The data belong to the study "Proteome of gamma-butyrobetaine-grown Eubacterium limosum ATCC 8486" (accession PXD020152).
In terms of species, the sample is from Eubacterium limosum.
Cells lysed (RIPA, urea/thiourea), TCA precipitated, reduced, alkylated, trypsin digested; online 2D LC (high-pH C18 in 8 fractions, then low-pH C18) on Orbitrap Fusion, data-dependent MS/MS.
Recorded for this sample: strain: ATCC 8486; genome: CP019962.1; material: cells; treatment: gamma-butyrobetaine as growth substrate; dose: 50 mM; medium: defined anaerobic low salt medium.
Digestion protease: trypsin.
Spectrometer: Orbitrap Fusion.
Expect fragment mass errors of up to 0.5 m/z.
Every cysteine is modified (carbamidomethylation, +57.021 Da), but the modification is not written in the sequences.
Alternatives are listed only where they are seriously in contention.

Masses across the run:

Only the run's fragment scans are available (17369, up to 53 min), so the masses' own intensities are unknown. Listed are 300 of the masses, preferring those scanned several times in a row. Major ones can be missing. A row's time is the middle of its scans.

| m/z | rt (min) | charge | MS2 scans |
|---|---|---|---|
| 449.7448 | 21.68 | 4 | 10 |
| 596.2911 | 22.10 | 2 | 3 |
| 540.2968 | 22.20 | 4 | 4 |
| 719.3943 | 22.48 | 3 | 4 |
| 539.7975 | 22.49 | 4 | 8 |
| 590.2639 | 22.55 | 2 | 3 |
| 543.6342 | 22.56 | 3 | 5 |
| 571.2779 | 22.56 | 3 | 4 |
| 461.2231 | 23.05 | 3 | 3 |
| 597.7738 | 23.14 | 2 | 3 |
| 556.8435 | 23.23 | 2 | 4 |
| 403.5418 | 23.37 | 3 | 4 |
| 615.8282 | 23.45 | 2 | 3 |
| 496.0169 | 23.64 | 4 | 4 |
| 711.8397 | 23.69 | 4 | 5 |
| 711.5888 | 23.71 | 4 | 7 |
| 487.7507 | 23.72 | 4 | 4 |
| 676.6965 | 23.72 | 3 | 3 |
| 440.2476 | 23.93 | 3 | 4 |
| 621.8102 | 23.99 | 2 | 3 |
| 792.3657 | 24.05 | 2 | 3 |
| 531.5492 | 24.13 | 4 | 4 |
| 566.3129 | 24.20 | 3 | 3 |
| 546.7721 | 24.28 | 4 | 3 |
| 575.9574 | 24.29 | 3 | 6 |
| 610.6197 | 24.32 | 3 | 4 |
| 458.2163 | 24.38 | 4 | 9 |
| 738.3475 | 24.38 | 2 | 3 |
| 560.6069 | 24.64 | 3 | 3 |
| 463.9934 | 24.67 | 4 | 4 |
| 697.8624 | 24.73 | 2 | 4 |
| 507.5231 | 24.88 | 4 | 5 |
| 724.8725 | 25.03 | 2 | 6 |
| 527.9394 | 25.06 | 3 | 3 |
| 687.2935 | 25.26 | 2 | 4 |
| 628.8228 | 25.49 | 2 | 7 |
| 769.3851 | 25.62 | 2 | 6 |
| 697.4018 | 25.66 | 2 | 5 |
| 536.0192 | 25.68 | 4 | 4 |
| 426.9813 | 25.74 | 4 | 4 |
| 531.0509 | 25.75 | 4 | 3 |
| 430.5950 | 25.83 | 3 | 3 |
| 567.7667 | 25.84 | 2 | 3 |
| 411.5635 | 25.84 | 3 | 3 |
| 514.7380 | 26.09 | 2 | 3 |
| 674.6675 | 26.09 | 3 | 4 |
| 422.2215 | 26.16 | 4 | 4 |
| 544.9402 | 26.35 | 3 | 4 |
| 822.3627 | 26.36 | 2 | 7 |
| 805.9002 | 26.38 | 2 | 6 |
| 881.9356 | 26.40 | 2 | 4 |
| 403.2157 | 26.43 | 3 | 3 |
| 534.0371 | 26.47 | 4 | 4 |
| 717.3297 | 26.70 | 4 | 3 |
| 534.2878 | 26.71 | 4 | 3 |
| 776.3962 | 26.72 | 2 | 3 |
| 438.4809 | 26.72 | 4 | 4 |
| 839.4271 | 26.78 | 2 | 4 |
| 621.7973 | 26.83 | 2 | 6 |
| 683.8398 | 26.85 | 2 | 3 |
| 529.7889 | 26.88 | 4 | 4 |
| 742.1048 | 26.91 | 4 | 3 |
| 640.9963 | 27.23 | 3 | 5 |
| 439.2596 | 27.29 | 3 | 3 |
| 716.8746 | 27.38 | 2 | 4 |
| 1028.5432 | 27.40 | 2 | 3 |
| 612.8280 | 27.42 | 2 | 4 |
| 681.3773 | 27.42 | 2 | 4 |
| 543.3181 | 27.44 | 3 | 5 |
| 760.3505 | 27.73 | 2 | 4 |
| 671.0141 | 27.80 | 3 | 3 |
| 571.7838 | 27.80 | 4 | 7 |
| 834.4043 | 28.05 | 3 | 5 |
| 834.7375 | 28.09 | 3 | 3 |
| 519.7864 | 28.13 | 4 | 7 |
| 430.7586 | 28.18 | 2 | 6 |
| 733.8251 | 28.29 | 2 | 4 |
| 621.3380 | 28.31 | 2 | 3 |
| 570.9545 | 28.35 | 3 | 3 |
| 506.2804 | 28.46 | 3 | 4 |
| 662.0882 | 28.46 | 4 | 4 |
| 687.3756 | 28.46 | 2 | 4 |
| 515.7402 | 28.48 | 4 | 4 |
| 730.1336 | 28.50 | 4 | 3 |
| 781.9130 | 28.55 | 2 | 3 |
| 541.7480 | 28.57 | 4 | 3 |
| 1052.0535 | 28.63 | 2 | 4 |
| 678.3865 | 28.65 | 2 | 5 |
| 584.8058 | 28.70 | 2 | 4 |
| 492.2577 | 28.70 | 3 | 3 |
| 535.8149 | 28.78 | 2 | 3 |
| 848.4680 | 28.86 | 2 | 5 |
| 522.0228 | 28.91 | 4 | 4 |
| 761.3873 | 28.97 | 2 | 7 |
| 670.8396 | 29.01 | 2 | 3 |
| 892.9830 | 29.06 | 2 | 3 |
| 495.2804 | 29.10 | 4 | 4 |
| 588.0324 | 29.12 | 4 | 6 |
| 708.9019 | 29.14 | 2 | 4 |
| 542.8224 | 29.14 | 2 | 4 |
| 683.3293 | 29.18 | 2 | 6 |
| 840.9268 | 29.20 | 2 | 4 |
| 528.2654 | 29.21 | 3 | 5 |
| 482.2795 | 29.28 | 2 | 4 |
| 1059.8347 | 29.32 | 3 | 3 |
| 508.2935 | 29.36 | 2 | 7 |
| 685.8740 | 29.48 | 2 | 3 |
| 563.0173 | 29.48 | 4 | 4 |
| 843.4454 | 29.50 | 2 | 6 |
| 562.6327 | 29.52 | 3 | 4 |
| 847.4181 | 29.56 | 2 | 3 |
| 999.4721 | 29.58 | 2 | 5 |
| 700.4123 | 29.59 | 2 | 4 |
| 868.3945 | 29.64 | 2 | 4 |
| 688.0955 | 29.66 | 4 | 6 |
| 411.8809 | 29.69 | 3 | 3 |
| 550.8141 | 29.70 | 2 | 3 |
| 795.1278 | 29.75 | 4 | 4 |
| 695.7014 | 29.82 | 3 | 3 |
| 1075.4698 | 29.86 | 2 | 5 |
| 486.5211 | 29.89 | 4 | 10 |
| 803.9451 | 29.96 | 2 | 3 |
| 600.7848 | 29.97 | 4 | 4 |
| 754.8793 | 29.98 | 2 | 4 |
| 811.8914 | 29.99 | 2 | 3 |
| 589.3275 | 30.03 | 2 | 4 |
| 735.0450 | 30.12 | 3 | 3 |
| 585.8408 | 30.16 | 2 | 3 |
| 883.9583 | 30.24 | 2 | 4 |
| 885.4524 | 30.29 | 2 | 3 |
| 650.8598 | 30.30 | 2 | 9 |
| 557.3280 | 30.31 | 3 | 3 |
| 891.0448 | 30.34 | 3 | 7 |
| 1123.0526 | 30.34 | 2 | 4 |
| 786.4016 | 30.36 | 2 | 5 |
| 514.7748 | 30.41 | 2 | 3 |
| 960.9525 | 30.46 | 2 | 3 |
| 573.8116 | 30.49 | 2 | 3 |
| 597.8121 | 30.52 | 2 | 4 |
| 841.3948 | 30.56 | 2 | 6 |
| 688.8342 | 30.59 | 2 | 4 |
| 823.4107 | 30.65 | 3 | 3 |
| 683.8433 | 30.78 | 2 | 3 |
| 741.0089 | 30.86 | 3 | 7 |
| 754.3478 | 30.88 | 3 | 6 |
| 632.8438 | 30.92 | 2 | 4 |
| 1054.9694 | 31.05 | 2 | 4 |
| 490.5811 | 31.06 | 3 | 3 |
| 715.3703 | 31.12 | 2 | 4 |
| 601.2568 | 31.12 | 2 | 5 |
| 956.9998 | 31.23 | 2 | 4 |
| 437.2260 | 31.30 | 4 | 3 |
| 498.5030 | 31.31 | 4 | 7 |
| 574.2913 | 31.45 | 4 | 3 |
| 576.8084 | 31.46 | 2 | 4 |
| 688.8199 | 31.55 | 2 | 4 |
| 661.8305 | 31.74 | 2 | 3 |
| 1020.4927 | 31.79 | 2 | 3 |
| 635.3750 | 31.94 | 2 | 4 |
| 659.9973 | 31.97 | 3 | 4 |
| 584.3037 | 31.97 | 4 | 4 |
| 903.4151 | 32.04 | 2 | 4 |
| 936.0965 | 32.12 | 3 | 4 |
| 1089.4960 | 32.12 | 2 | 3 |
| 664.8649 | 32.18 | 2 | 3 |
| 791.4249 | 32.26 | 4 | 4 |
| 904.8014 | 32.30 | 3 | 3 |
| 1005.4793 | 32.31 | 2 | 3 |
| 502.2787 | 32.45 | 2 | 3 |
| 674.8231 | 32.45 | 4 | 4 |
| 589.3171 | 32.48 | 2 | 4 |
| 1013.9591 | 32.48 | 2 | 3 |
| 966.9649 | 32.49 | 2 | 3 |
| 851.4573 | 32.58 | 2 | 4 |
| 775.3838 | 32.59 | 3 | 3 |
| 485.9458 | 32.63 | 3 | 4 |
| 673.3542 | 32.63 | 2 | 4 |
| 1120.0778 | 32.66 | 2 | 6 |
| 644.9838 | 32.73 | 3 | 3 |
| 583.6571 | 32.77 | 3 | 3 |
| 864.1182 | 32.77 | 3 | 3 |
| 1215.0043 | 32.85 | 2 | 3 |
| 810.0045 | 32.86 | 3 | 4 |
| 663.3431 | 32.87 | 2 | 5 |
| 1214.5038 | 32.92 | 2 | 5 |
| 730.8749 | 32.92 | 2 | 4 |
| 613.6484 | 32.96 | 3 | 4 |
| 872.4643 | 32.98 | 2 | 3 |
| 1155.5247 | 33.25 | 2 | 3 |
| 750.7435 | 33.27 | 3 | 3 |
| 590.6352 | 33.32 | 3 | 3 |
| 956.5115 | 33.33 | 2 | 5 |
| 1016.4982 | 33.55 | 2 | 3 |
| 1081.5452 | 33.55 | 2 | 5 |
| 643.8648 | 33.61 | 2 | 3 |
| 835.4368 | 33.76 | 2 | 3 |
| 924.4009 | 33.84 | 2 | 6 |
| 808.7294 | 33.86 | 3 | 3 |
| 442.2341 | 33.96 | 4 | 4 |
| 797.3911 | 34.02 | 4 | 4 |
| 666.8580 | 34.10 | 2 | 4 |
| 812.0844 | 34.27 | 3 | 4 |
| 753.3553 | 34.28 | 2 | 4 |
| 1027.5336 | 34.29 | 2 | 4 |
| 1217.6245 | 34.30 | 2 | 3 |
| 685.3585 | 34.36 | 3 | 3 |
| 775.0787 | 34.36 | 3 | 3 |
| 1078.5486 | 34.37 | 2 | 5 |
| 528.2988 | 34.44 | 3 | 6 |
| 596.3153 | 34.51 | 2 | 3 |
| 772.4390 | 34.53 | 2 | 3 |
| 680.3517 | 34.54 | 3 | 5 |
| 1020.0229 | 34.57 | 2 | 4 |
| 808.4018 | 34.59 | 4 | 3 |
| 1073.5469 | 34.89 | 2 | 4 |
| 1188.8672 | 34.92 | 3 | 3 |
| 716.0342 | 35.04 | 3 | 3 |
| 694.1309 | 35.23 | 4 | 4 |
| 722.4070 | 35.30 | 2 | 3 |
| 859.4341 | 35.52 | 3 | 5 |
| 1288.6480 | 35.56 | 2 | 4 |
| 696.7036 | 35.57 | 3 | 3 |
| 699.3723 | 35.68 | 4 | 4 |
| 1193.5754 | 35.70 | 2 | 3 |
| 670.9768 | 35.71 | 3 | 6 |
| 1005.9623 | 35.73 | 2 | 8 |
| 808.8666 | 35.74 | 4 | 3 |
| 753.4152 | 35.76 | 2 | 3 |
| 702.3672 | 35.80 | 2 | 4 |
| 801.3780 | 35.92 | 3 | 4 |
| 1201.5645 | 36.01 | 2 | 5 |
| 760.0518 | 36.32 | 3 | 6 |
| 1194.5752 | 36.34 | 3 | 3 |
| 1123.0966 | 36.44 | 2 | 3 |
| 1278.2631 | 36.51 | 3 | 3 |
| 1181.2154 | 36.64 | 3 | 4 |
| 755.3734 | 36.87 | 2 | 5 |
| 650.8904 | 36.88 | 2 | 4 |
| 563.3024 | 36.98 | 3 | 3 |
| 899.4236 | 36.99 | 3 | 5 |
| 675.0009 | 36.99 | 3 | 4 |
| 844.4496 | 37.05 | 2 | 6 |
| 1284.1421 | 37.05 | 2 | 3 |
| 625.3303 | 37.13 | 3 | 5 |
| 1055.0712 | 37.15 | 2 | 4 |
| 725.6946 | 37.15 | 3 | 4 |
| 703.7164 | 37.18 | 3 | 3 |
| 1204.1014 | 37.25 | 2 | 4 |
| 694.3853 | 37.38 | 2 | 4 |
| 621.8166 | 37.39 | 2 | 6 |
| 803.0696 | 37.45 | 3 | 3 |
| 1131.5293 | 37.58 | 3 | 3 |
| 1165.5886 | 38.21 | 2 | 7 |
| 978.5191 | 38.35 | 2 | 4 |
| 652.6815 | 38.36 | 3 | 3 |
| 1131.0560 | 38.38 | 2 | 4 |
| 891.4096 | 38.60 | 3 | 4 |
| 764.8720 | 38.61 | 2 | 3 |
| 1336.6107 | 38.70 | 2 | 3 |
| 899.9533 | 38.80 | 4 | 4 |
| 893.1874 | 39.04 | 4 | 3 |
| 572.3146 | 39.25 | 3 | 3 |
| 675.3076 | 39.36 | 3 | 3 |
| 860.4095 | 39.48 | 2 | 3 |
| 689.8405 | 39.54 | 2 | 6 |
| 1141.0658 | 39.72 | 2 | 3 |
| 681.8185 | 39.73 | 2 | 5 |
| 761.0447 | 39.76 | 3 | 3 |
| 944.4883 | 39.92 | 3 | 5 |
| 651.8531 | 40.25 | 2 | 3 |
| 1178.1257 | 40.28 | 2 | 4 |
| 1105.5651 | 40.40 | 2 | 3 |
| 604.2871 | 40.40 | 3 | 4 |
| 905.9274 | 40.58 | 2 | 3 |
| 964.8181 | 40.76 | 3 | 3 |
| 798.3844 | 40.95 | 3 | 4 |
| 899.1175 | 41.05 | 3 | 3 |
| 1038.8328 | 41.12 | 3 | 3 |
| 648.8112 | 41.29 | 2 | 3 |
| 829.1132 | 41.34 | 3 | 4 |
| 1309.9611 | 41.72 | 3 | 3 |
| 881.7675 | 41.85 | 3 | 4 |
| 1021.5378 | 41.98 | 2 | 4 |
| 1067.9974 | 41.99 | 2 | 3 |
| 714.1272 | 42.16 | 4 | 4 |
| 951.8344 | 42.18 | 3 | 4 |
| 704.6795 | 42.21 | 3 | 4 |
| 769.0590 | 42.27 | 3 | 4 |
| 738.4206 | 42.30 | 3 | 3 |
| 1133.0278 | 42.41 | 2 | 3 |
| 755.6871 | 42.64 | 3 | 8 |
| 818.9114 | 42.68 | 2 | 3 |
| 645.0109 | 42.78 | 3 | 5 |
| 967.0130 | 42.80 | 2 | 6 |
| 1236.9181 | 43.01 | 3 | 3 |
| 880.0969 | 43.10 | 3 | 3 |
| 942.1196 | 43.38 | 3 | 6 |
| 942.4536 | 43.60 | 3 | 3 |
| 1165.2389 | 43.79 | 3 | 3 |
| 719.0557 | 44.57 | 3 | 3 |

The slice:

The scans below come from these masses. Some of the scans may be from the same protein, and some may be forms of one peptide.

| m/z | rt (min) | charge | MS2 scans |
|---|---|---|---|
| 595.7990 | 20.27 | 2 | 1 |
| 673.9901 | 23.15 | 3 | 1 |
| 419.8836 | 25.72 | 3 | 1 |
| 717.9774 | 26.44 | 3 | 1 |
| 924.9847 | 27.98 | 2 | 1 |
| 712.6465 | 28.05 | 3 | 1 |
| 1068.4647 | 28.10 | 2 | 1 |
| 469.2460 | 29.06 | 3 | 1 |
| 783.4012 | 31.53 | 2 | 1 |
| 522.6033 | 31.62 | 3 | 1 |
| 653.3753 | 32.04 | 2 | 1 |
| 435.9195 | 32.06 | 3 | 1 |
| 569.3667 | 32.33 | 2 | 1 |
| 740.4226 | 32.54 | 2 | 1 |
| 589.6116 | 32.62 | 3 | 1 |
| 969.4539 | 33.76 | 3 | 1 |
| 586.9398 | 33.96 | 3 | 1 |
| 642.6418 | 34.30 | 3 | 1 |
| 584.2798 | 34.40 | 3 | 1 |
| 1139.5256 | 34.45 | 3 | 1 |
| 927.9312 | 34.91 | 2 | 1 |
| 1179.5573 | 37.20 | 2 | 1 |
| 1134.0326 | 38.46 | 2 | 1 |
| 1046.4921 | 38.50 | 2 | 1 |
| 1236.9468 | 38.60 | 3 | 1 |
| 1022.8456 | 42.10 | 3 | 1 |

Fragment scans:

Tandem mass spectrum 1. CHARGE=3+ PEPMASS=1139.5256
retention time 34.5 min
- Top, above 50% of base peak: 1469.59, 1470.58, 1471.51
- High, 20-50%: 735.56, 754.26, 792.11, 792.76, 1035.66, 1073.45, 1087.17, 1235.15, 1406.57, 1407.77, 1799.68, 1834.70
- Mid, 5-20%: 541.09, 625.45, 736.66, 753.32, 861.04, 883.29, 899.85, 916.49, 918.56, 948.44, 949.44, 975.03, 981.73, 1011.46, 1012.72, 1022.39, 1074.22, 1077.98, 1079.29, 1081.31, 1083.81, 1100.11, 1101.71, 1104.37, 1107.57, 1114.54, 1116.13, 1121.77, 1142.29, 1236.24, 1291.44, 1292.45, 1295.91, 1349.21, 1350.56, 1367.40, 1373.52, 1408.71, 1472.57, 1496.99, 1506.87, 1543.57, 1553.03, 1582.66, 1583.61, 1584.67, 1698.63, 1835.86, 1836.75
Matches:
1. AEIYKDDLGEEIEITDIPDDMKEEAESYR - confident
From: Elongation factor G (fusA, A0AAC9QT44)
Fragment matches:
ion	m/z
y5	625.45
y12²⁺	735.56
b13²⁺	753.32
y6	754.26
y13²⁺	792.11
y7	883.29
y15²⁺ or y23³⁺	899.85
b8	948.44
y8	1011.46
y17-NH3²⁺	1012.72
y18²⁺	1077.98
y28³⁺	1116.13
y19²⁺ or y9	1142.29
y21²⁺	1235.15
y22²⁺	1291.44
y23²⁺	1349.21
y24²⁺	1406.57
y12	1469.59
y25²⁺	1470.58
b26²⁺	1496.99
y13	1582.66
y13 13C	1583.61
b16	1834.70
b16 13C	1835.86

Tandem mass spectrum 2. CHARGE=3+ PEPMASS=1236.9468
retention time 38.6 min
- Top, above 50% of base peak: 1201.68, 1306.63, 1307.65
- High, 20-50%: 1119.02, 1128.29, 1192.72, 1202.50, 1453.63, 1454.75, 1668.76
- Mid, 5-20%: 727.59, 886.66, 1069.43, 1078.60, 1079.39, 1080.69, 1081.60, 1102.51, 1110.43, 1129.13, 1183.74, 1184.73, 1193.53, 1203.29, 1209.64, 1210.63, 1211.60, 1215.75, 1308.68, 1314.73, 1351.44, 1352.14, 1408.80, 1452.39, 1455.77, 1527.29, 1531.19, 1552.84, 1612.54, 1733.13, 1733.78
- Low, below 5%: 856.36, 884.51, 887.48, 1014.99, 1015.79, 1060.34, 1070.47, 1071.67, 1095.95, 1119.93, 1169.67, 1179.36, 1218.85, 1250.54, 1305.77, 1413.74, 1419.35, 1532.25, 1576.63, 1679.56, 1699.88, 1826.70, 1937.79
Matches:
1. DTTTGDTLSDPDHPIILESM[Oxidation]VFPEPVIDVAIEPK with an M+1 precursor - probable
From: Elongation factor G (fusA, A0AAC9QT44)
Fragment matches:
ion	m/z
y8	884.51
y18²⁺	1014.99
b20-H2O²⁺	1069.43
y19²⁺	1071.67
b20²⁺	1078.60
y10	1080.69
y10 13C	1081.60
b21-H2O²⁺ or y20-H2O²⁺	1119.02
y20²⁺ or b21²⁺	1128.29
b22²⁺	1201.68
y11	1209.64
y12	1306.63
y12 13C	1307.65
b24²⁺	1314.73
y24²⁺	1351.44
y25²⁺	1408.80
y26²⁺	1452.39
b14 or y13	1453.63
y14	1552.84
b31²⁺	1668.76
b16	1679.56
y15	1699.88
b32²⁺	1733.13

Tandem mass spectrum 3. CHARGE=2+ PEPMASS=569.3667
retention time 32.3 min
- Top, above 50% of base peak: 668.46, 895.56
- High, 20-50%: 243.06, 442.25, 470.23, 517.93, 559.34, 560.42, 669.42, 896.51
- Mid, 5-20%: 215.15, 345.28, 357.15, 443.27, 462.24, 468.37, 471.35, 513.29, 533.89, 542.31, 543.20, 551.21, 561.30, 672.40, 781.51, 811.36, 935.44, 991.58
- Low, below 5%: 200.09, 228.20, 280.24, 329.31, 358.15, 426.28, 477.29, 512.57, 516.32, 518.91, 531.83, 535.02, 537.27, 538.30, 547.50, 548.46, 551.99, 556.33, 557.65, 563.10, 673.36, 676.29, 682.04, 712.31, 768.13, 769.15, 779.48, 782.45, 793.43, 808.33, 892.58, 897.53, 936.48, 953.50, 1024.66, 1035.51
Matches:
1. IENIPLIVVK - confident
From: Transcriptional repressor NrdR (nrdR, A0A0U3FXB8)
Fragment matches:
ion	m/z
a2	215.15
y2-H2O	228.20
b2	243.06
y3	345.28
b3	357.15
b3 13C	358.15
a4	442.25
b4	470.23
b4 13C	471.35
precursor-H2O²⁺	560.42
y6	668.46
y6 13C	669.42
y7	781.51
y7 13C	782.45
b7	793.43
b8	892.58
y8	895.56
y8 13C	896.51
b9	991.58
y9	1024.66

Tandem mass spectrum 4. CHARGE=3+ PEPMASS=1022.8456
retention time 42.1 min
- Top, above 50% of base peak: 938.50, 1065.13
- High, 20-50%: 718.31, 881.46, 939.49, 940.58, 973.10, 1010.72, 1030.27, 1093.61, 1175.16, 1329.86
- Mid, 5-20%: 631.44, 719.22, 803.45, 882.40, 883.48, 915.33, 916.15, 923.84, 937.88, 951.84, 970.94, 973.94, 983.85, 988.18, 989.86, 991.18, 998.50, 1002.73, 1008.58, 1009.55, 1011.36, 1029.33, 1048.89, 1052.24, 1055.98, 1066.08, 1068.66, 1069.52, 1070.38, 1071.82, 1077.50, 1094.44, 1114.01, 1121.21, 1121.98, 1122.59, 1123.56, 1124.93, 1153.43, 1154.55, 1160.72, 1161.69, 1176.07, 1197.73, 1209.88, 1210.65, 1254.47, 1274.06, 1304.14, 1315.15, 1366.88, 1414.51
Matches:
1. EYIGPIDQGIQEAMQN[Deamidated]GVLAGYPVIDFK - likely
2. EYIGPIDQGIQEAMQ[Deamidated]NGVLAGYPVIDFK - unlikely
Positional isomers that this scan does not fully resolve.
From: Elongation factor G (fusA, A0AAC9QT44)
Fragment matches (top candidate):
ion	m/z
y6	718.31
y6 13C	719.22
y7	881.46
y7 13C	882.40
y8	938.50
y8 13C	939.49
b18²⁺	973.10
y18²⁺	991.18
y9	1009.55
b20-H2O²⁺	1055.98
b20²⁺	1065.13
b10-NH3	1069.52
b10-NH3 13C	1070.38
b21²⁺	1093.61
y10	1122.59
b22²⁺	1175.16
y22²⁺	1197.73
b25²⁺	1329.86

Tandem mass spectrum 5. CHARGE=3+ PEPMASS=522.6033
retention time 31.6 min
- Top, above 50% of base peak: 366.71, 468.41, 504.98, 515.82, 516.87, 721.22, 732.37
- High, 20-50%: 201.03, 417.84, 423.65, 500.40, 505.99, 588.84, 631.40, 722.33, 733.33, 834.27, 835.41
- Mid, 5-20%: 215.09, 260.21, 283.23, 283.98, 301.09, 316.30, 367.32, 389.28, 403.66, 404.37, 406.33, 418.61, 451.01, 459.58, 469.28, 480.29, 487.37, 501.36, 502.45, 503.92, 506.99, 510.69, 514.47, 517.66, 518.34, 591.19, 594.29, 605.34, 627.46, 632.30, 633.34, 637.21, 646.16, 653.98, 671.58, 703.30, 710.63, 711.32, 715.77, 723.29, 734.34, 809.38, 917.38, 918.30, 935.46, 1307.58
Matches:
1. YLEGEEITIEEIK - confident
From: Elongation factor G (fusA, A0AAC9QT44)
Fragment matches:
ion	m/z
y2	260.21
y5²⁺	316.30
y6²⁺	366.71
y3	389.28
b3	406.33
b7²⁺	417.84
y7²⁺	423.65
b8²⁺	468.41
b9-H2O²⁺	515.82
y4	518.34
y5	631.40
y5 13C	632.30
b11²⁺	653.98
b6-H2O	703.30
b12²⁺	710.63
b6	721.22
b6 13C	722.33
y6	732.37
y6 13C	733.33
b7	834.27
b8-H2O	917.38
b8-H2O 13C	918.30
b8	935.46

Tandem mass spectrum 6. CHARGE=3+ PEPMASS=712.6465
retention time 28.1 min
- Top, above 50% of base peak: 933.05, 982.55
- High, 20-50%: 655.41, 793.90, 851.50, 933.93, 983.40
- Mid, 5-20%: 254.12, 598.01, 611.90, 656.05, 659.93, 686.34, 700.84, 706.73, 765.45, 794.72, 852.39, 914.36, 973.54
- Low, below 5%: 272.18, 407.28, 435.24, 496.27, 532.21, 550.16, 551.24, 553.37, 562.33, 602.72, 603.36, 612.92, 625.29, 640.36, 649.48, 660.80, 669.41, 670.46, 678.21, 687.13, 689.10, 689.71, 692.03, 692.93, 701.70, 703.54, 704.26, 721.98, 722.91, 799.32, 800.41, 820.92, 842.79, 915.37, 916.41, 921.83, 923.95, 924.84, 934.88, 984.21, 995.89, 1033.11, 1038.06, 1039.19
Matches:
1. ATVYDGSYHEVDSSEMAFK - confident
From: Elongation factor G (fusA, A0AAC9QT44)
Fragment matches:
ion	m/z
b3-H2O	254.12
b5	550.16
b5 13C	551.24
b11²⁺	611.90
y11²⁺	640.36
y17³⁺	655.41
b12²⁺	669.41
precursor-H2O³⁺	706.73
y12²⁺	721.98
y13²⁺	765.45
y14²⁺	793.90
y7	799.32
y7 13C	800.41
y15²⁺	851.50
y8	914.36
y8 13C	915.37
b17²⁺	921.83
y16²⁺	933.05
y17²⁺	982.55
y18²⁺	1033.11

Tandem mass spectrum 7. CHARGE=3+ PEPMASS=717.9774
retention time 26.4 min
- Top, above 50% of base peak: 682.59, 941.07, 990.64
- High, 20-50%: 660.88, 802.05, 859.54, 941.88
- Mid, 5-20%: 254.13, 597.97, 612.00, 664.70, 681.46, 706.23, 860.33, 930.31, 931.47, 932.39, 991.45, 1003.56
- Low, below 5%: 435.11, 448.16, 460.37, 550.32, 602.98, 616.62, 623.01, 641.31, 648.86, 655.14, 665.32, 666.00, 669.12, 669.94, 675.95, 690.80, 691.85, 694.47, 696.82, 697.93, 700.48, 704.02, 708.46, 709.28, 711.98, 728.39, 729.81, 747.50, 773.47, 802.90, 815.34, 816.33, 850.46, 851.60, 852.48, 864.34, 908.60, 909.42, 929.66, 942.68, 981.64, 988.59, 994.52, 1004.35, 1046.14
Compared with scan 6, this peptide measures about 15.99 Da heavier. Recurring here: that scan's b5 and b11²⁺. Moved by the same mass, divided by the ion's charge: scan 6's y7 to 815.34, y8 to 930.31, y12²⁺ to 729.81, y13²⁺ to 773.47, y14²⁺ to 802.05.
Matches:
1. ATVYDGSYHEVDSSEM[Oxidation]AFK - confident
From: Elongation factor G (fusA, A0AAC9QT44)
Fragment matches:
ion	m/z
b3-H2O	254.13
b5	550.32
b11²⁺	612.00
y5	641.31
y12²⁺	729.81
y13²⁺	773.47
y14²⁺	802.05
y7	815.34
y7 13C	816.33
y15²⁺	859.54
y8	930.31
y8 13C	931.47
y16²⁺	941.07
y17²⁺	990.64
b18²⁺	1003.56

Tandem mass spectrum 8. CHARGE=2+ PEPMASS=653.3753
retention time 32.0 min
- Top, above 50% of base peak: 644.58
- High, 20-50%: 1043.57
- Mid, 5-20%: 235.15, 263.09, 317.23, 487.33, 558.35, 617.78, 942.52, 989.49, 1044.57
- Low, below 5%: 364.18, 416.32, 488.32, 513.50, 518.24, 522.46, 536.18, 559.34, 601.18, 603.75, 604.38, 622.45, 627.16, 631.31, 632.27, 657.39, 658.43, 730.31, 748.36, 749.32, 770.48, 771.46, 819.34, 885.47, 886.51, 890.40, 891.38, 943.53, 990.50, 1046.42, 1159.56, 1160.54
Matches:
1. VYTGDIVAAVGLK - confident
From: Elongation factor G (fusA, A0AAC9QT44)
Fragment matches:
ion	m/z
a2	235.15
b2	263.09
y3	317.23
b3	364.18
y4	416.32
y5	487.33
y5 13C	488.32
b5-H2O	518.24
y11²⁺	522.46
b5	536.18
y6	558.35
y6 13C	559.34
y12²⁺	603.75
b6-H2O	631.31
precursor-H2O²⁺	644.58
y7	657.39
y7 13C	658.43
b7-H2O	730.31
b7	748.36
b7 13C	749.32
y8	770.48
y8 13C	771.46
b8	819.34
y9	885.47
y9 13C	886.51
b9	890.40
b9 13C	891.38
y10	942.52
y10 13C	943.53
b10	989.49
b10 13C	990.50
y11	1043.57
y11 13C	1044.57
b12	1159.56
b12 13C	1160.54

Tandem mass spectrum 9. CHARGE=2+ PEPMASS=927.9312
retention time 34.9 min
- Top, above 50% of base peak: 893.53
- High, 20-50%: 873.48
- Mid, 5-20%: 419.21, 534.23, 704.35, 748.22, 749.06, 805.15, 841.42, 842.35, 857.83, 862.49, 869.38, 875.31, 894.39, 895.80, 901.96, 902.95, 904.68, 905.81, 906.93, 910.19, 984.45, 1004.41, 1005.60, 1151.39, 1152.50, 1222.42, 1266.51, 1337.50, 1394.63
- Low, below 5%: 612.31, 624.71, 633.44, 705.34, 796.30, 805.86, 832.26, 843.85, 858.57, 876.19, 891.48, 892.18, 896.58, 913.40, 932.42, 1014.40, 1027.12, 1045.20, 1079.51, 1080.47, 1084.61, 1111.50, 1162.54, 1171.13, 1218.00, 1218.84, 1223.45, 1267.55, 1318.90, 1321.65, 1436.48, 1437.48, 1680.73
Matches:
1. MDITGADFYHAVDMIR - confident
From: Elongation factor G (fusA, A0AAC9QT44)
Fragment matches:
ion	m/z
y3	419.21
y4	534.23
y5	633.44
y6 or b7	704.35
y14²⁺	805.15
y7	841.42
y7 13C	842.35
y15²⁺	862.49
y8	1004.41
y8 13C	1005.60
b9	1014.40
b10 or y9	1151.39
b11	1222.42
b11 13C	1223.45
y10	1266.51
y10 13C	1267.55
b12	1321.65
y11	1337.50
y12	1394.63
b13	1436.48
b13 13C	1437.48
b15	1680.73

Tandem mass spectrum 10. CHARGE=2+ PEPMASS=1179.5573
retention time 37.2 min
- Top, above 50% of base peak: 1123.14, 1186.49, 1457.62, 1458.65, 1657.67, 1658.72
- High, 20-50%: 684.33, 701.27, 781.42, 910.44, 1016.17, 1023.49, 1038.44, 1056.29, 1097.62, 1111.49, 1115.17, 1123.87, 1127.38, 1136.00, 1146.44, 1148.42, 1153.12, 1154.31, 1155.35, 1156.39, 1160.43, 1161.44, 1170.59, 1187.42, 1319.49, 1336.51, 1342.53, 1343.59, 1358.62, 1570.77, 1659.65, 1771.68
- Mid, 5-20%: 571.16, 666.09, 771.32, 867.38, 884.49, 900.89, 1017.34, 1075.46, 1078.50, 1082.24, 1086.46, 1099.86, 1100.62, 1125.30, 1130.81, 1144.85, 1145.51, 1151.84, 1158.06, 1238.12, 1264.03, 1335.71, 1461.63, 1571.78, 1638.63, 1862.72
Matches:
1. NASDEAISLDGVYIEDAVEGYK - probable
From: Siphovirus-type tail component C-terminal domain-containing protein (B2M23_11385, A0AAC9QUV5)
Fragment matches:
ion	m/z
b6-NH3	571.16
y6	666.09
b7-NH3	684.33
b7	701.27
b8-NH3	771.32
y7	781.42
b9-NH3	884.49
y8	910.44
b10	1016.17
b10 13C	1017.34
y9	1023.49
b11-NH3	1056.29
precursor-H2O²⁺	1170.59
y10	1186.49
y10 13C	1187.42
b13	1335.71
y12	1342.53
y12 13C	1343.59
y13	1457.62
y13 13C	1458.65
y14	1570.77
y14 13C	1571.78
y15	1657.67
y15 13C	1658.72
b18	1862.72

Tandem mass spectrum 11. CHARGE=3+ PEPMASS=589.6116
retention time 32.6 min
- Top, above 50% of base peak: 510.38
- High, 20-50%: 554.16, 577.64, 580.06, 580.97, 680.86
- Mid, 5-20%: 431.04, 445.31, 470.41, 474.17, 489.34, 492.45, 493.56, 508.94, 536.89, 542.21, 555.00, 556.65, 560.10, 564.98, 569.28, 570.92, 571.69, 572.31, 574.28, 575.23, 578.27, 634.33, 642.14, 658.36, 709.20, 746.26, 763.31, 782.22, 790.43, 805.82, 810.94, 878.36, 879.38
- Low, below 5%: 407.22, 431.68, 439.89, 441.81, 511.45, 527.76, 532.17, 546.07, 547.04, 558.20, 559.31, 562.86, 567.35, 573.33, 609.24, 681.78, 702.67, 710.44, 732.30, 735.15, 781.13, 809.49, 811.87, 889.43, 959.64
Matches:
1. M[Oxidation]LEALSEVDENLMEK - confident
From: Elongation factor G (fusA, A0AAC9QT44)
Fragment matches:
ion	m/z
y3	407.22
y7²⁺	439.89
b8²⁺	445.31
y8²⁺	489.34
y9²⁺	554.16
b5	574.28
b5 13C	575.23
y5	634.33
b13²⁺ or y6-NH3	746.26
y6	763.31
b7	790.43
y7	878.36
b8	889.43

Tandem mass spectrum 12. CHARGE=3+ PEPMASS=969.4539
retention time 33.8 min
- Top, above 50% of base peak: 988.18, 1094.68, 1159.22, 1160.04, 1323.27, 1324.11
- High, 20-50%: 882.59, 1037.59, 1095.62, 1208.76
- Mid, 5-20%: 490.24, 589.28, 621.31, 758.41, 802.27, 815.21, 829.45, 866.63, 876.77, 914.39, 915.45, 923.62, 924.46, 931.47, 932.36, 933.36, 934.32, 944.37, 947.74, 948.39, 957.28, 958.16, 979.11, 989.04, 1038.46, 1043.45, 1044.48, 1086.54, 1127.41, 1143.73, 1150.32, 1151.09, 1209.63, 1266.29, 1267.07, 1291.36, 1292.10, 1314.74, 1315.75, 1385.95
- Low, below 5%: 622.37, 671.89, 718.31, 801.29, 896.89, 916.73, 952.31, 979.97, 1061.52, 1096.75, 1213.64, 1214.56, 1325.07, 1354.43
Matches:
1. FINDVENVENEM[Oxidation]LEGIVDAHPDYVK with an M+1 precursor - probable
From: phosphoenolpyruvate--glycerone phosphotransferase (dhaK, A0AAC9W3S7)
Fragment matches:
ion	m/z
b4	490.24
b5	589.28
y5	621.31
y5 13C	622.37
y12²⁺	671.89
b6	718.31
y6	758.41
y7	829.45
y23³⁺	882.59
y16²⁺	923.62
b8	931.47
b8 13C	932.36
y8	944.37
y17-H2O²⁺	979.11
y17²⁺	988.18
y18²⁺	1037.59
y9	1043.45
y9 13C	1044.48
y19²⁺	1094.68
y20²⁺	1159.22
y21²⁺	1208.76
y11	1213.64
y11 13C	1214.56
y22²⁺	1266.29
y23²⁺	1323.27

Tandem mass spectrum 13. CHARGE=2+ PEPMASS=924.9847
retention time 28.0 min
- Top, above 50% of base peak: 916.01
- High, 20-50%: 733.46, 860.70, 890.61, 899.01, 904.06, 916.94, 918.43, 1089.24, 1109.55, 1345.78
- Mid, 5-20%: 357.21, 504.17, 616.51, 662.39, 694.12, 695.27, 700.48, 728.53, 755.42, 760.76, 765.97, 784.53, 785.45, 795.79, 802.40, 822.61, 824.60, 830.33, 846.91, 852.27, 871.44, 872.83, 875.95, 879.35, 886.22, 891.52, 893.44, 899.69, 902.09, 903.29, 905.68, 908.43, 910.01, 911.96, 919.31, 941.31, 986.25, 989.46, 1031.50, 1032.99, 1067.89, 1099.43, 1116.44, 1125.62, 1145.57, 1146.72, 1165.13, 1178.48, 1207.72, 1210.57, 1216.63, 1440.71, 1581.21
Matches:
1. EFKVEANIGQPQVAYR - confident
From: Elongation factor G (fusA, A0AAC9QT44)
Fragment matches:
ion	m/z
b4	504.17
y6	733.46
y15²⁺	860.70
precursor-H2O²⁺	916.01
y8	918.43
y8 13C	919.31
y9	1031.50
b10	1116.44
y10	1145.57
y10 13C	1146.72
y11	1216.63
y12	1345.78
b13	1440.71

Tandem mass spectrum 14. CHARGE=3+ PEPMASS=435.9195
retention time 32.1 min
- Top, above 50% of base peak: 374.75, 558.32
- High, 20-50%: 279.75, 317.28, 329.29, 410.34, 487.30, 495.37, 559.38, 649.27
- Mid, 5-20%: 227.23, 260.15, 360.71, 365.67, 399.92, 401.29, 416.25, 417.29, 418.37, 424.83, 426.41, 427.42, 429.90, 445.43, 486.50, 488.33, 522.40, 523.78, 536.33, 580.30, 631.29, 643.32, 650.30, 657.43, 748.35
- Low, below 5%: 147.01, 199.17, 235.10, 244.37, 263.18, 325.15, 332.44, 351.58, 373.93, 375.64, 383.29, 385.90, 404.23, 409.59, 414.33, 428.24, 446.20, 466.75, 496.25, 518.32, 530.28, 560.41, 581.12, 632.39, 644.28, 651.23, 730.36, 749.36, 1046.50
Same neutral mass as scan 8, at another charge and at about the same time. The peaks in common include that scan's b5, b7, y3, y4, y5, y6, y7 and y11²⁺.
Matches:
1. VYTGDIVAAVGLK - confident
From: Elongation factor G (fusA, A0AAC9QT44)
Fragment matches:
ion	m/z
y1	147.01
a2	235.10
y2	260.15
b2	263.18
y6²⁺	279.75
y3	317.28
b6²⁺	325.15
y7²⁺	329.29
b7-H2O²⁺	365.67
b7²⁺	374.75
y8²⁺	385.90
b8²⁺	410.34
y4	416.25
precursor-H2O³⁺	429.90
y5	487.30
y5 13C	488.33
b10²⁺	495.37
y11²⁺	522.40
b11²⁺	523.78
b5	536.33
y6	558.32
y6 13C	559.38
b12²⁺	580.30
b6-H2O	631.29
b6	649.27
b6 13C	650.30
y7	657.43
b7-H2O	730.36
b7	748.35
b7 13C	749.36
b11	1046.50

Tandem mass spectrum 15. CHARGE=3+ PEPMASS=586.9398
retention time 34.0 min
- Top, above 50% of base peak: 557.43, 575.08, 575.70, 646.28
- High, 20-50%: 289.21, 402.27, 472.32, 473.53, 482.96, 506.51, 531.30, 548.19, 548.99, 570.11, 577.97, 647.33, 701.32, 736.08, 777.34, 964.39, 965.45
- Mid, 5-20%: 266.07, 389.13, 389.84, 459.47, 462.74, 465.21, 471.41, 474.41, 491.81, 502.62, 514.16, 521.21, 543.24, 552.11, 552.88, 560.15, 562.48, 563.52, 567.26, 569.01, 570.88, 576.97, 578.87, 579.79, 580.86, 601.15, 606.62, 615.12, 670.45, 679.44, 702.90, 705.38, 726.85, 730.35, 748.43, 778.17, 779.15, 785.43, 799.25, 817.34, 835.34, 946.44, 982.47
Matches:
1. EFKDVESFMDELNR - confident
From: Transcriptional repressor NrdR (nrdR, A0A0U3FXB8)
Fragment matches:
ion	m/z
y4²⁺	266.07
y2	289.21
y3	402.27
y7²⁺	462.74
b8²⁺	491.81
y8²⁺	506.51
y4	531.30
b9-H2O²⁺	548.19
b9²⁺	557.43
y5	646.28
y5 13C	647.33
b11-H2O²⁺	670.45
b11²⁺	679.44
b12-H2O²⁺	726.85
b6-H2O	730.35
b12²⁺	736.08
b6	748.43
y6	777.34
y6 13C	778.17
b7-H2O	817.34
b7	835.34
b8	982.47

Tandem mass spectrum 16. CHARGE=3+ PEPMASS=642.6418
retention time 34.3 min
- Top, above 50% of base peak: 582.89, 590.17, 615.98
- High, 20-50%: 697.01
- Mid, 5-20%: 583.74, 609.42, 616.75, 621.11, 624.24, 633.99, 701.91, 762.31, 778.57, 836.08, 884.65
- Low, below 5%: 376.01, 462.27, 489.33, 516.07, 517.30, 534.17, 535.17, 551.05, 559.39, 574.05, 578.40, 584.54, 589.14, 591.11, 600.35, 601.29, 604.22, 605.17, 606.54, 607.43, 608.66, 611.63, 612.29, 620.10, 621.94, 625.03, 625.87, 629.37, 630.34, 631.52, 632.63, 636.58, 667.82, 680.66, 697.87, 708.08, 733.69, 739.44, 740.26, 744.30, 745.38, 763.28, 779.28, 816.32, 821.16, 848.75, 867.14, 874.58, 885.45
Matches:
1. TGPDYIDPMFHTFVTGK - probable
From: Cobyrinate a,c-diamide synthase (cbiA, A0AAC9QV61)
Fragment matches:
ion	m/z
y10²⁺	582.89
y15³⁺	590.17
y12²⁺	697.01
b7	762.31
b7 13C	763.28
y13²⁺	778.57
y15²⁺	884.65

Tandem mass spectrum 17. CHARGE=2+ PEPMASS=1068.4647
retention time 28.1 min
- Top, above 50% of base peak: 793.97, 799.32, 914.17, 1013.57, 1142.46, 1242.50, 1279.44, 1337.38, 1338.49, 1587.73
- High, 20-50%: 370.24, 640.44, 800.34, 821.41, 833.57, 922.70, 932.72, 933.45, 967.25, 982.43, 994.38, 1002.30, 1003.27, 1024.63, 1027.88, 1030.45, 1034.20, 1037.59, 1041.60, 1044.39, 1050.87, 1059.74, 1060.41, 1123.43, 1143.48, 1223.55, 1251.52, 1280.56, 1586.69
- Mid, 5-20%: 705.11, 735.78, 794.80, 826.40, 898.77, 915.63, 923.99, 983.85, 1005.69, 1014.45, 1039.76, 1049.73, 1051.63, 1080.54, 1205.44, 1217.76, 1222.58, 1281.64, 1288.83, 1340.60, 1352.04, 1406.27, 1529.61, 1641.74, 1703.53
The same neutral mass as scan 6, in a different charge state and at about the same time. The peaks in common include scan 6's y7, y8, y11²⁺, y14²⁺, y16²⁺ and y17²⁺.
Matches:
1. ATVYDGSYHEVDSSEMAFK - confident
From: Elongation factor G (fusA, A0AAC9QT44)
Fragment matches:
ion	m/z
y11²⁺	640.44
y14²⁺	793.97
y7	799.32
y7 13C	800.34
y8	914.17
y16-H2O²⁺	923.99
y16²⁺	932.72
y17²⁺	982.43
b9	994.38
y9	1013.57
y9 13C	1014.45
precursor-H2O²⁺	1059.74
precursor-NH3²⁺	1060.41
b10	1123.43
y10	1142.46
y10 13C	1143.48
b11	1222.58
y11	1279.44
y11 13C	1280.56
b12	1337.38
b12 13C	1338.49
y13	1529.61
y14	1586.69

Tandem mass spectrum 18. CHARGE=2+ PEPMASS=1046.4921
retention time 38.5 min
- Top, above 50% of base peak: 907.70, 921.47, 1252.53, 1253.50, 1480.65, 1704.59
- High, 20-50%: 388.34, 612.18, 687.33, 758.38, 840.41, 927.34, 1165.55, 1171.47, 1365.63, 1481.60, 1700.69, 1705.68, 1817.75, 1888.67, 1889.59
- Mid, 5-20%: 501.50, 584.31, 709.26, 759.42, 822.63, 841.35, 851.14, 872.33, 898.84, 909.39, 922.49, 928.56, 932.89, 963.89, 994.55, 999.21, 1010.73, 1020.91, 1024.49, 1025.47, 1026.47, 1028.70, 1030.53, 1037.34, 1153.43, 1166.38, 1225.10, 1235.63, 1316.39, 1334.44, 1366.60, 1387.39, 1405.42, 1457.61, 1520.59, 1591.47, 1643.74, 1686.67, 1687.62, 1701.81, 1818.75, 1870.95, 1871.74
Matches:
1. DYLGYDLSDEYADAILAGK - confident
From: Fe/B12 periplasmic-binding domain-containing protein (B2M23_06910, A0AAC9QTA9)
Fragment matches:
ion	m/z
y4	388.34
a5	584.31
b5	612.18
y7	687.33
b6-H2O	709.26
y8	758.38
y8 13C	759.42
y15²⁺	822.63
b7	840.41
b7 13C	841.35
y16²⁺	851.14
y17²⁺	907.70
b8-H2O	909.39
y9	921.47
y9 13C	922.49
b8	927.34
b9-H2O	1024.49
precursor-H2O²⁺	1037.34
b10-H2O	1153.43
y11	1165.55
y11 13C	1166.38
b10	1171.47
y12-NH3	1235.63
y12	1252.53
y12 13C	1253.50
b11-H2O	1316.39
b11	1334.44
y13	1365.63
y13 13C	1366.60
b12	1405.42
y14	1480.65
y14 13C	1481.60
b13	1520.59
b14	1591.47
y15	1643.74
b15-H2O	1686.67
b15-H2O 13C	1687.62
y16	1700.69
y16 13C	1701.81
b15	1704.59
b15 13C	1705.68
b16	1817.75
b16 13C	1818.75
b17	1888.67
b17 13C	1889.59

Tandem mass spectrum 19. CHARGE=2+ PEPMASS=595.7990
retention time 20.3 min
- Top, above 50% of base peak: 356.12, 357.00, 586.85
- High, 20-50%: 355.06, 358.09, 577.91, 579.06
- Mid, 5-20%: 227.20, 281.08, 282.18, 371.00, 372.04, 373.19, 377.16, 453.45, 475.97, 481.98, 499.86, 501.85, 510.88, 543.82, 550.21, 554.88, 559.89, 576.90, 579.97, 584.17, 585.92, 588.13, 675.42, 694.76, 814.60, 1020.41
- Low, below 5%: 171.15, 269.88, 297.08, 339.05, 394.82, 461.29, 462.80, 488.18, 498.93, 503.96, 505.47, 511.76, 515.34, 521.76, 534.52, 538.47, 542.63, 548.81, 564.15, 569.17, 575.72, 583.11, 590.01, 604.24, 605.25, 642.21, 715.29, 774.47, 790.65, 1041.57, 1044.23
Matches:
1. VATEDAGAVETK - confident
From: Prepilin-type cleavage/methylation domain-containing protein (B2M23_05860, A0AAC9W1X0)
Fragment matches:
ion	m/z
b2	171.15
a4	373.19
y3	377.16
a5	488.18
y10-H2O²⁺	501.85
y10²⁺	510.88
precursor-H2O²⁺	586.85
y6	604.24
y7	675.42
b8	715.29
b9	814.60
y10	1020.41

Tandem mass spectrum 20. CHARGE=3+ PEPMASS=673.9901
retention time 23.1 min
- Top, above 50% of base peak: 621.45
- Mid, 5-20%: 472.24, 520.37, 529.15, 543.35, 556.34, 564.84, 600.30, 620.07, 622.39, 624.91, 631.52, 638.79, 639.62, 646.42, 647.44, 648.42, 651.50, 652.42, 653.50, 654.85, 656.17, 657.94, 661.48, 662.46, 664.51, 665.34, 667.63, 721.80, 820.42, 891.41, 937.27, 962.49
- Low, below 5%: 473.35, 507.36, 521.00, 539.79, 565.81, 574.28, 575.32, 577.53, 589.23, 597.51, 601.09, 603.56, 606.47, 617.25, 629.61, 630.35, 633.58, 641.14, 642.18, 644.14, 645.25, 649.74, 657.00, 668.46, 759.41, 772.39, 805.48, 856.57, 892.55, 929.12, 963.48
Matches:
1. DKNDPESGTLAADQTETVK with an M+1 precursor - confident
From: Lectin like domain-containing protein (PTZ04_13110, A0ABT5US26)
Fragment matches:
ion	m/z
b11²⁺	564.84
precursor-H2O³⁺	667.63
y7	820.42
y8	891.41
y8 13C	892.55
b18²⁺	937.27
y9	962.49
y9 13C	963.48

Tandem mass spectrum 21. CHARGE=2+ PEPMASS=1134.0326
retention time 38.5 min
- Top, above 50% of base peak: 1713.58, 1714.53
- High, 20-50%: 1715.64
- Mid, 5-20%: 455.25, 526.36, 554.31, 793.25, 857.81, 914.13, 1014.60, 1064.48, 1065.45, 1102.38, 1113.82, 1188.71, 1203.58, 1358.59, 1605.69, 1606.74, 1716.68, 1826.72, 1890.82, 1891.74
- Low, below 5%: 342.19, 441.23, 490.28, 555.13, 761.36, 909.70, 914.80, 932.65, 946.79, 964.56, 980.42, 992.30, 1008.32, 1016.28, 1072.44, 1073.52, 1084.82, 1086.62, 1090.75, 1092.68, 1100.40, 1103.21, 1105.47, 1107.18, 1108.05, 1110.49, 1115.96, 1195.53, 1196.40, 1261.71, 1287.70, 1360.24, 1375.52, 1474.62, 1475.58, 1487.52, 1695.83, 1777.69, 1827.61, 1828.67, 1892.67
Matches:
1. LEVVIPEEYMGDVMGDIN[Deamidated]SR - probable
From: Elongation factor G (fusA, A0AAC9QT44)
Fragment matches:
ion	m/z
b3	342.19
b4	441.23
y4	490.28
a5	526.36
b5	554.31
b5 13C	555.13
y7	793.25
y15²⁺	857.81
y16²⁺	914.13
y10	1064.48
y10 13C	1065.45
b9	1072.44
y11	1195.53
y11 13C	1196.40
b10	1203.58
b12	1375.52
b13	1474.62
y13	1487.52
b14	1605.69
b14 13C	1606.74
y15	1713.58
y15 13C	1714.53
b16	1777.69
y16	1826.72
y16 13C	1827.61
b17	1890.82
b17 13C	1891.74

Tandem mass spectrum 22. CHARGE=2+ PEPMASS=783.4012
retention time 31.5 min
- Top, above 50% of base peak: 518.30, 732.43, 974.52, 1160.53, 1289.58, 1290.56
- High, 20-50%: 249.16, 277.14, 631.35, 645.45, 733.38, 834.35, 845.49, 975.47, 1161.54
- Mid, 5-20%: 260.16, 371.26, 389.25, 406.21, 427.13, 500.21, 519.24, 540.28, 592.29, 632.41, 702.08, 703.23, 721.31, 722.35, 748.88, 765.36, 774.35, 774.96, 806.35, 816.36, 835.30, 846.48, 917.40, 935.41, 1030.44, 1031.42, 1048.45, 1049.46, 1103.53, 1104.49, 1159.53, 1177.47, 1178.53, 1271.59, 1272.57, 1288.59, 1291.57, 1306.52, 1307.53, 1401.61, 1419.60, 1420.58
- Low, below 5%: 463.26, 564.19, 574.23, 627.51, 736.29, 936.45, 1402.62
The same neutral mass as scan 5, at another charge and at about the same time. Recurring here: that scan's b6, b7, b8, y2, y3, y4, y5 and y6.
Matches:
1. YLEGEEITIEEIK - confident
From: Elongation factor G (fusA, A0AAC9QT44)
Fragment matches:
ion	m/z
a2	249.16
y2	260.16
b2	277.14
y3-H2O	371.26
y3	389.25
b3	406.21
b4	463.26
y4-H2O	500.21
y4	518.30
y4 13C	519.24
a5	564.19
b5-H2O	574.23
b5	592.29
y5	631.35
y5 13C	632.41
y11²⁺	645.45
y12²⁺	702.08
b6	721.31
b6 13C	722.35
y6	732.43
y6 13C	733.38
precursor-H2O²⁺	774.35
a7	806.35
b7-H2O	816.36
b7	834.35
b7 13C	835.30
y7	845.49
y7 13C	846.48
b8-H2O	917.40
b8	935.41
b8 13C	936.45
y8	974.52
y8 13C	975.47
b9-H2O	1030.44
b9-H2O 13C	1031.42
b9	1048.45
b9 13C	1049.46
y9	1103.53
y9 13C	1104.49
b10-H2O	1159.53
y10	1160.53
y10 13C	1161.54
b10	1177.47
b10 13C	1178.53
y11-H2O	1271.59
b11-H2O	1288.59
y11	1289.58
y11 13C	1290.56
b11	1306.52
b11 13C	1307.53
b12-H2O	1401.61
b12	1419.60
b12 13C	1420.58

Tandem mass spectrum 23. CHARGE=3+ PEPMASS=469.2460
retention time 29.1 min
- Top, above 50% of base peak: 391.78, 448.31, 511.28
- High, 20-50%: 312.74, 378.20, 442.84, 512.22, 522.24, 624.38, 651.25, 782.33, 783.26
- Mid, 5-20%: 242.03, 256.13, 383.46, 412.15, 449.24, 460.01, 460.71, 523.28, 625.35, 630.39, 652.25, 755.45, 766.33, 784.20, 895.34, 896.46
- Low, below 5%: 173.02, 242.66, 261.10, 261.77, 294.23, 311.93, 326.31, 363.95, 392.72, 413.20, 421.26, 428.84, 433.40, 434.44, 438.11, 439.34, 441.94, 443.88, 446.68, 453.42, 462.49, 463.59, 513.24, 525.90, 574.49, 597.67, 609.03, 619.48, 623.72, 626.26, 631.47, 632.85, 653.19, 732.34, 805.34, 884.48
Matches:
1. KADPVIMEPMFK - confident
From: Elongation factor G (fusA, A0AAC9QT44)
Fragment matches:
ion	m/z
b5²⁺	256.13
b6²⁺	312.74
b7²⁺	378.20
y6²⁺	391.78
b4	412.15
b4 13C	413.20
b8²⁺	442.84
y7²⁺	448.31
b5	511.28
b5 13C	512.22
y4	522.24
y4 13C	523.28
b6	624.38
b6 13C	625.35
b11²⁺ or y11-H2O²⁺	630.39
y5	651.25
y5 13C	652.25
b7	755.45
y6	782.33
y6 13C	783.26
b8	884.48
y7	895.34
y7 13C	896.46

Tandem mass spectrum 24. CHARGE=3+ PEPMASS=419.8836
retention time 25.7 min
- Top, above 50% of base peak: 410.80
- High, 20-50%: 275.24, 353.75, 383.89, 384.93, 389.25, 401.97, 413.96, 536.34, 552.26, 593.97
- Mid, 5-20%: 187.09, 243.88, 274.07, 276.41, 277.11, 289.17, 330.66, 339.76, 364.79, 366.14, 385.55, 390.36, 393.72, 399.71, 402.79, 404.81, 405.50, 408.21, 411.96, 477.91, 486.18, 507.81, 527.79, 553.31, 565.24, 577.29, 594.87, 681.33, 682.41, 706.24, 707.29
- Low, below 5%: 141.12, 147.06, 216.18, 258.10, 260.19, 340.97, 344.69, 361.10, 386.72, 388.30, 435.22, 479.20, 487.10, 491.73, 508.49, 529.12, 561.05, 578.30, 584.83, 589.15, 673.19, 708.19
Matches:
1. ADKYVEYLEK - confident
From: Fe/B12 periplasmic-binding domain-containing protein (B2M23_06910, A0AAC9QTA9)
Fragment matches:
ion	m/z
y1	147.06
b2	187.09
y2-H2O	258.10
b5²⁺	289.17
b6²⁺	353.75
y3	389.25
y3 13C	390.36
precursor-H2O³⁺	413.96
b7²⁺	435.22
b8²⁺	491.73
y8²⁺	536.34
y4	552.26
y4 13C	553.31
b5	577.29
b5 13C	578.30
y9²⁺	593.97
y5	681.33
y5 13C	682.41
b6	706.24
b6 13C	707.29

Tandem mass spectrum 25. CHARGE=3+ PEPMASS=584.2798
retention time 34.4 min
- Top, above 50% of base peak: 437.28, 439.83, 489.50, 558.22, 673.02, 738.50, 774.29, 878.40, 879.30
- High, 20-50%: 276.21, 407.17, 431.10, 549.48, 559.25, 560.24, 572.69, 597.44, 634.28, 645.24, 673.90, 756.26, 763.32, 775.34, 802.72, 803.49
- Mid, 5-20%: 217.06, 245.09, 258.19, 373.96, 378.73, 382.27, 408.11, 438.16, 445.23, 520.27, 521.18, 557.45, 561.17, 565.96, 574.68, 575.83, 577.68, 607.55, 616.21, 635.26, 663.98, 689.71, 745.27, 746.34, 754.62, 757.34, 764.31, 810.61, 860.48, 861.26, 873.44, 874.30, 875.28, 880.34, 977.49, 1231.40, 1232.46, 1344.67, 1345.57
Relative to scan 11, this peptide measures about 16.00 Da lighter. Shared peaks include scan 11's y3, y5, y6, y7, y7²⁺ and y8²⁺. Shifted by that mass, divided by the ion's charge: that scan's b5 to 558.22, b7 to 774.29, b8 to 873.44, b8²⁺ to 437.28.
Matches:
1. MLEALSEVDENLMEK - confident
From: Elongation factor G (fusA, A0AAC9QT44)
Fragment matches:
ion	m/z
a2	217.06
b2	245.09
y2-H2O	258.19
y2	276.21
b7-H2O²⁺	378.73
y6²⁺	382.27
y3	407.17
y3 13C	408.11
b8²⁺	437.28
y7²⁺	439.83
b4	445.23
y8²⁺	489.50
y4	520.27
b5	558.22
y10²⁺	597.44
b11²⁺ or y5-H2O	616.21
y5	634.28
y5 13C	635.26
b6	645.24
b12-H2O²⁺	663.98
b12²⁺	673.02
y12²⁺	689.71
b13²⁺	738.50
y6	763.32
y6 13C	764.31
b7	774.29
b7 13C	775.34
b14²⁺	802.72
y14²⁺	810.61
b8	873.44
b8 13C	874.30
y7	878.40
y7 13C	879.30
y8	977.49
b11	1231.40
b11 13C	1232.46
b12	1344.67
b12 13C	1345.57

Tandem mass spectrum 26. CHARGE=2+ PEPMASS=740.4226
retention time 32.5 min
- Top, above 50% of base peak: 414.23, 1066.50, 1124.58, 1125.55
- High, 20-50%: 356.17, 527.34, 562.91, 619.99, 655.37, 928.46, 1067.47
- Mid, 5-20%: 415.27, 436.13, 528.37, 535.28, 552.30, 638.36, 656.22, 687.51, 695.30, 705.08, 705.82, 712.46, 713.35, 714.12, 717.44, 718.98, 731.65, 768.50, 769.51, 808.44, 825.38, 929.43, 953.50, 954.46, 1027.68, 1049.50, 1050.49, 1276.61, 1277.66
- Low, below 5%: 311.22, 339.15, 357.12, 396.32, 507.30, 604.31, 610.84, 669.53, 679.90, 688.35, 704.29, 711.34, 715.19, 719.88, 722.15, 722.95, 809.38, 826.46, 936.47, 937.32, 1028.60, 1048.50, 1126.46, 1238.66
Matches:
1. LGANPVCIQLPIGK - confident
From: Elongation factor G (fusA, A0AAC9QT44)
Fragment matches:
ion	m/z
b4-NH3	339.15
b4	356.17
b4 13C	357.12
y4-H2O	396.32
y4	414.23
y4 13C	415.27
b5-NH3	436.13
y5	527.34
y5 13C	528.37
b6-NH3	535.28
b6	552.30
y10²⁺	562.91
y11²⁺	619.99
y6-NH3	638.36
y6	655.37
y6 13C	656.22
b7-NH3	695.30
precursor-H2O²⁺	731.65
y7	768.50
y7 13C	769.51
b8-NH3	808.44
b8-NH3 13C	809.38
b8	825.38
b8 13C	826.46
y8	928.46
y8 13C	929.43
b9-NH3	936.47
b9	953.50
b9 13C	954.46
y9	1027.68
y9 13C	1028.60
b10-H2O	1048.50
b10-NH3	1049.50
b10-NH3 13C	1050.49
b10	1066.50
b10 13C	1067.47
y10	1124.58
y10 13C	1125.55
y11	1238.66
b12	1276.61
b12 13C	1277.66

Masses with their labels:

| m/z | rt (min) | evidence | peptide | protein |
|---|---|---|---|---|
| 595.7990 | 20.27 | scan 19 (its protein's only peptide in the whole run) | VATEDAGAVETK | Prepilin-type cleavage/methylation domain-containing protein (A0AAC9W1X0) (rests on one peptide) |
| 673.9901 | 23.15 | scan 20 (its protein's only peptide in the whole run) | DKNDPESGTLAADQTETVK with an M+1 precursor | Lectin like domain-containing protein (A0ABT5US26) (rests on one peptide) |
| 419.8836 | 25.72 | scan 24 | ADKYVEYLEK | Fe/B12 periplasmic-binding domain-containing protein (A0AAC9QTA9) |
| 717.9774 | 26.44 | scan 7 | ATVYDGSYHEVDSSEM[Oxidation]AFK | fusA |
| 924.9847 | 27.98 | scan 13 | EFKVEANIGQPQVAYR | fusA |
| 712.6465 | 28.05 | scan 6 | ATVYDGSYHEVDSSEMAFK | fusA |
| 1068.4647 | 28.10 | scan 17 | ATVYDGSYHEVDSSEMAFK | fusA |
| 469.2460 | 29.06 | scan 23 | KADPVIMEPMFK | fusA |
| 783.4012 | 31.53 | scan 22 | YLEGEEITIEEIK | fusA |
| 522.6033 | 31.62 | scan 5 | YLEGEEITIEEIK | fusA |
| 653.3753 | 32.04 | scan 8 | VYTGDIVAAVGLK | fusA |
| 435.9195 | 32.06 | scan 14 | VYTGDIVAAVGLK | fusA |
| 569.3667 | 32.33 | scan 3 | IENIPLIVVK | nrdR |
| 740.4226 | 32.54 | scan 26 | LGANPVCIQLPIGK | fusA |
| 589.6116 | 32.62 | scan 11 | M[Oxidation]LEALSEVDENLMEK | fusA |
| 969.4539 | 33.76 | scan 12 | FINDVENVENEM[Oxidation]LEGIVDAHPDYVK with an M+1 precursor | dhaK |
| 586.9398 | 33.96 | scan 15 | EFKDVESFMDELNR | nrdR |
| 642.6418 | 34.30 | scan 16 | TGPDYIDPMFHTFVTGK | cbiA |
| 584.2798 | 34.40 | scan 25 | MLEALSEVDENLMEK | fusA |
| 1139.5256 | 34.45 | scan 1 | AEIYKDDLGEEIEITDIPDDMKEEAESYR | fusA |
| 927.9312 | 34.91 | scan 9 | MDITGADFYHAVDMIR | fusA |
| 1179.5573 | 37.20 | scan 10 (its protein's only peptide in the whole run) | NASDEAISLDGVYIEDAVEGYK | Siphovirus-type tail component C-terminal domain-containing protein (A0AAC9QUV5) (rests on one peptide) |
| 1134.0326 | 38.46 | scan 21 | LEVVIPEEYMGDVMGDIN[Deamidated]SR | fusA |
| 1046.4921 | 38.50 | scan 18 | DYLGYDLSDEYADAILAGK | Fe/B12 periplasmic-binding domain-containing protein (A0AAC9QTA9) |
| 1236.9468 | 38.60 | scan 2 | DTTTGDTLSDPDHPIILESM[Oxidation]VFPEPVIDVAIEPK with an M+1 precursor | fusA |
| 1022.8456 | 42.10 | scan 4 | EYIGPIDQGIQEAMQN[Deamidated]GVLAGYPVIDFK (site uncertain) | fusA |

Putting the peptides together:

- Scans 1, 2, 4, 5, 6, 7, 8, 9, 11, 13, 14, 17, 21, 22, 23, 25 and 26: 12 peptides of Elongation factor G (fusA, A0AAC9QT44). These scans cover residues 137-152, 155-168, 183-211, 214-241, 368-414, 467-482, 535-581 and 594-625 of its 691 residues.
- Scans 3 and 15: 2 peptides of Transcriptional repressor NrdR (nrdR, A0A0U3FXB8). These scans cover residues 44-53 and 133-146 of its 151 residues.
- Scans 18 and 24: 2 peptides of Fe/B12 periplasmic-binding domain-containing protein (B2M23_06910, A0AAC9QTA9). These scans cover residues 175-184 and 341-359 of its 365 residues.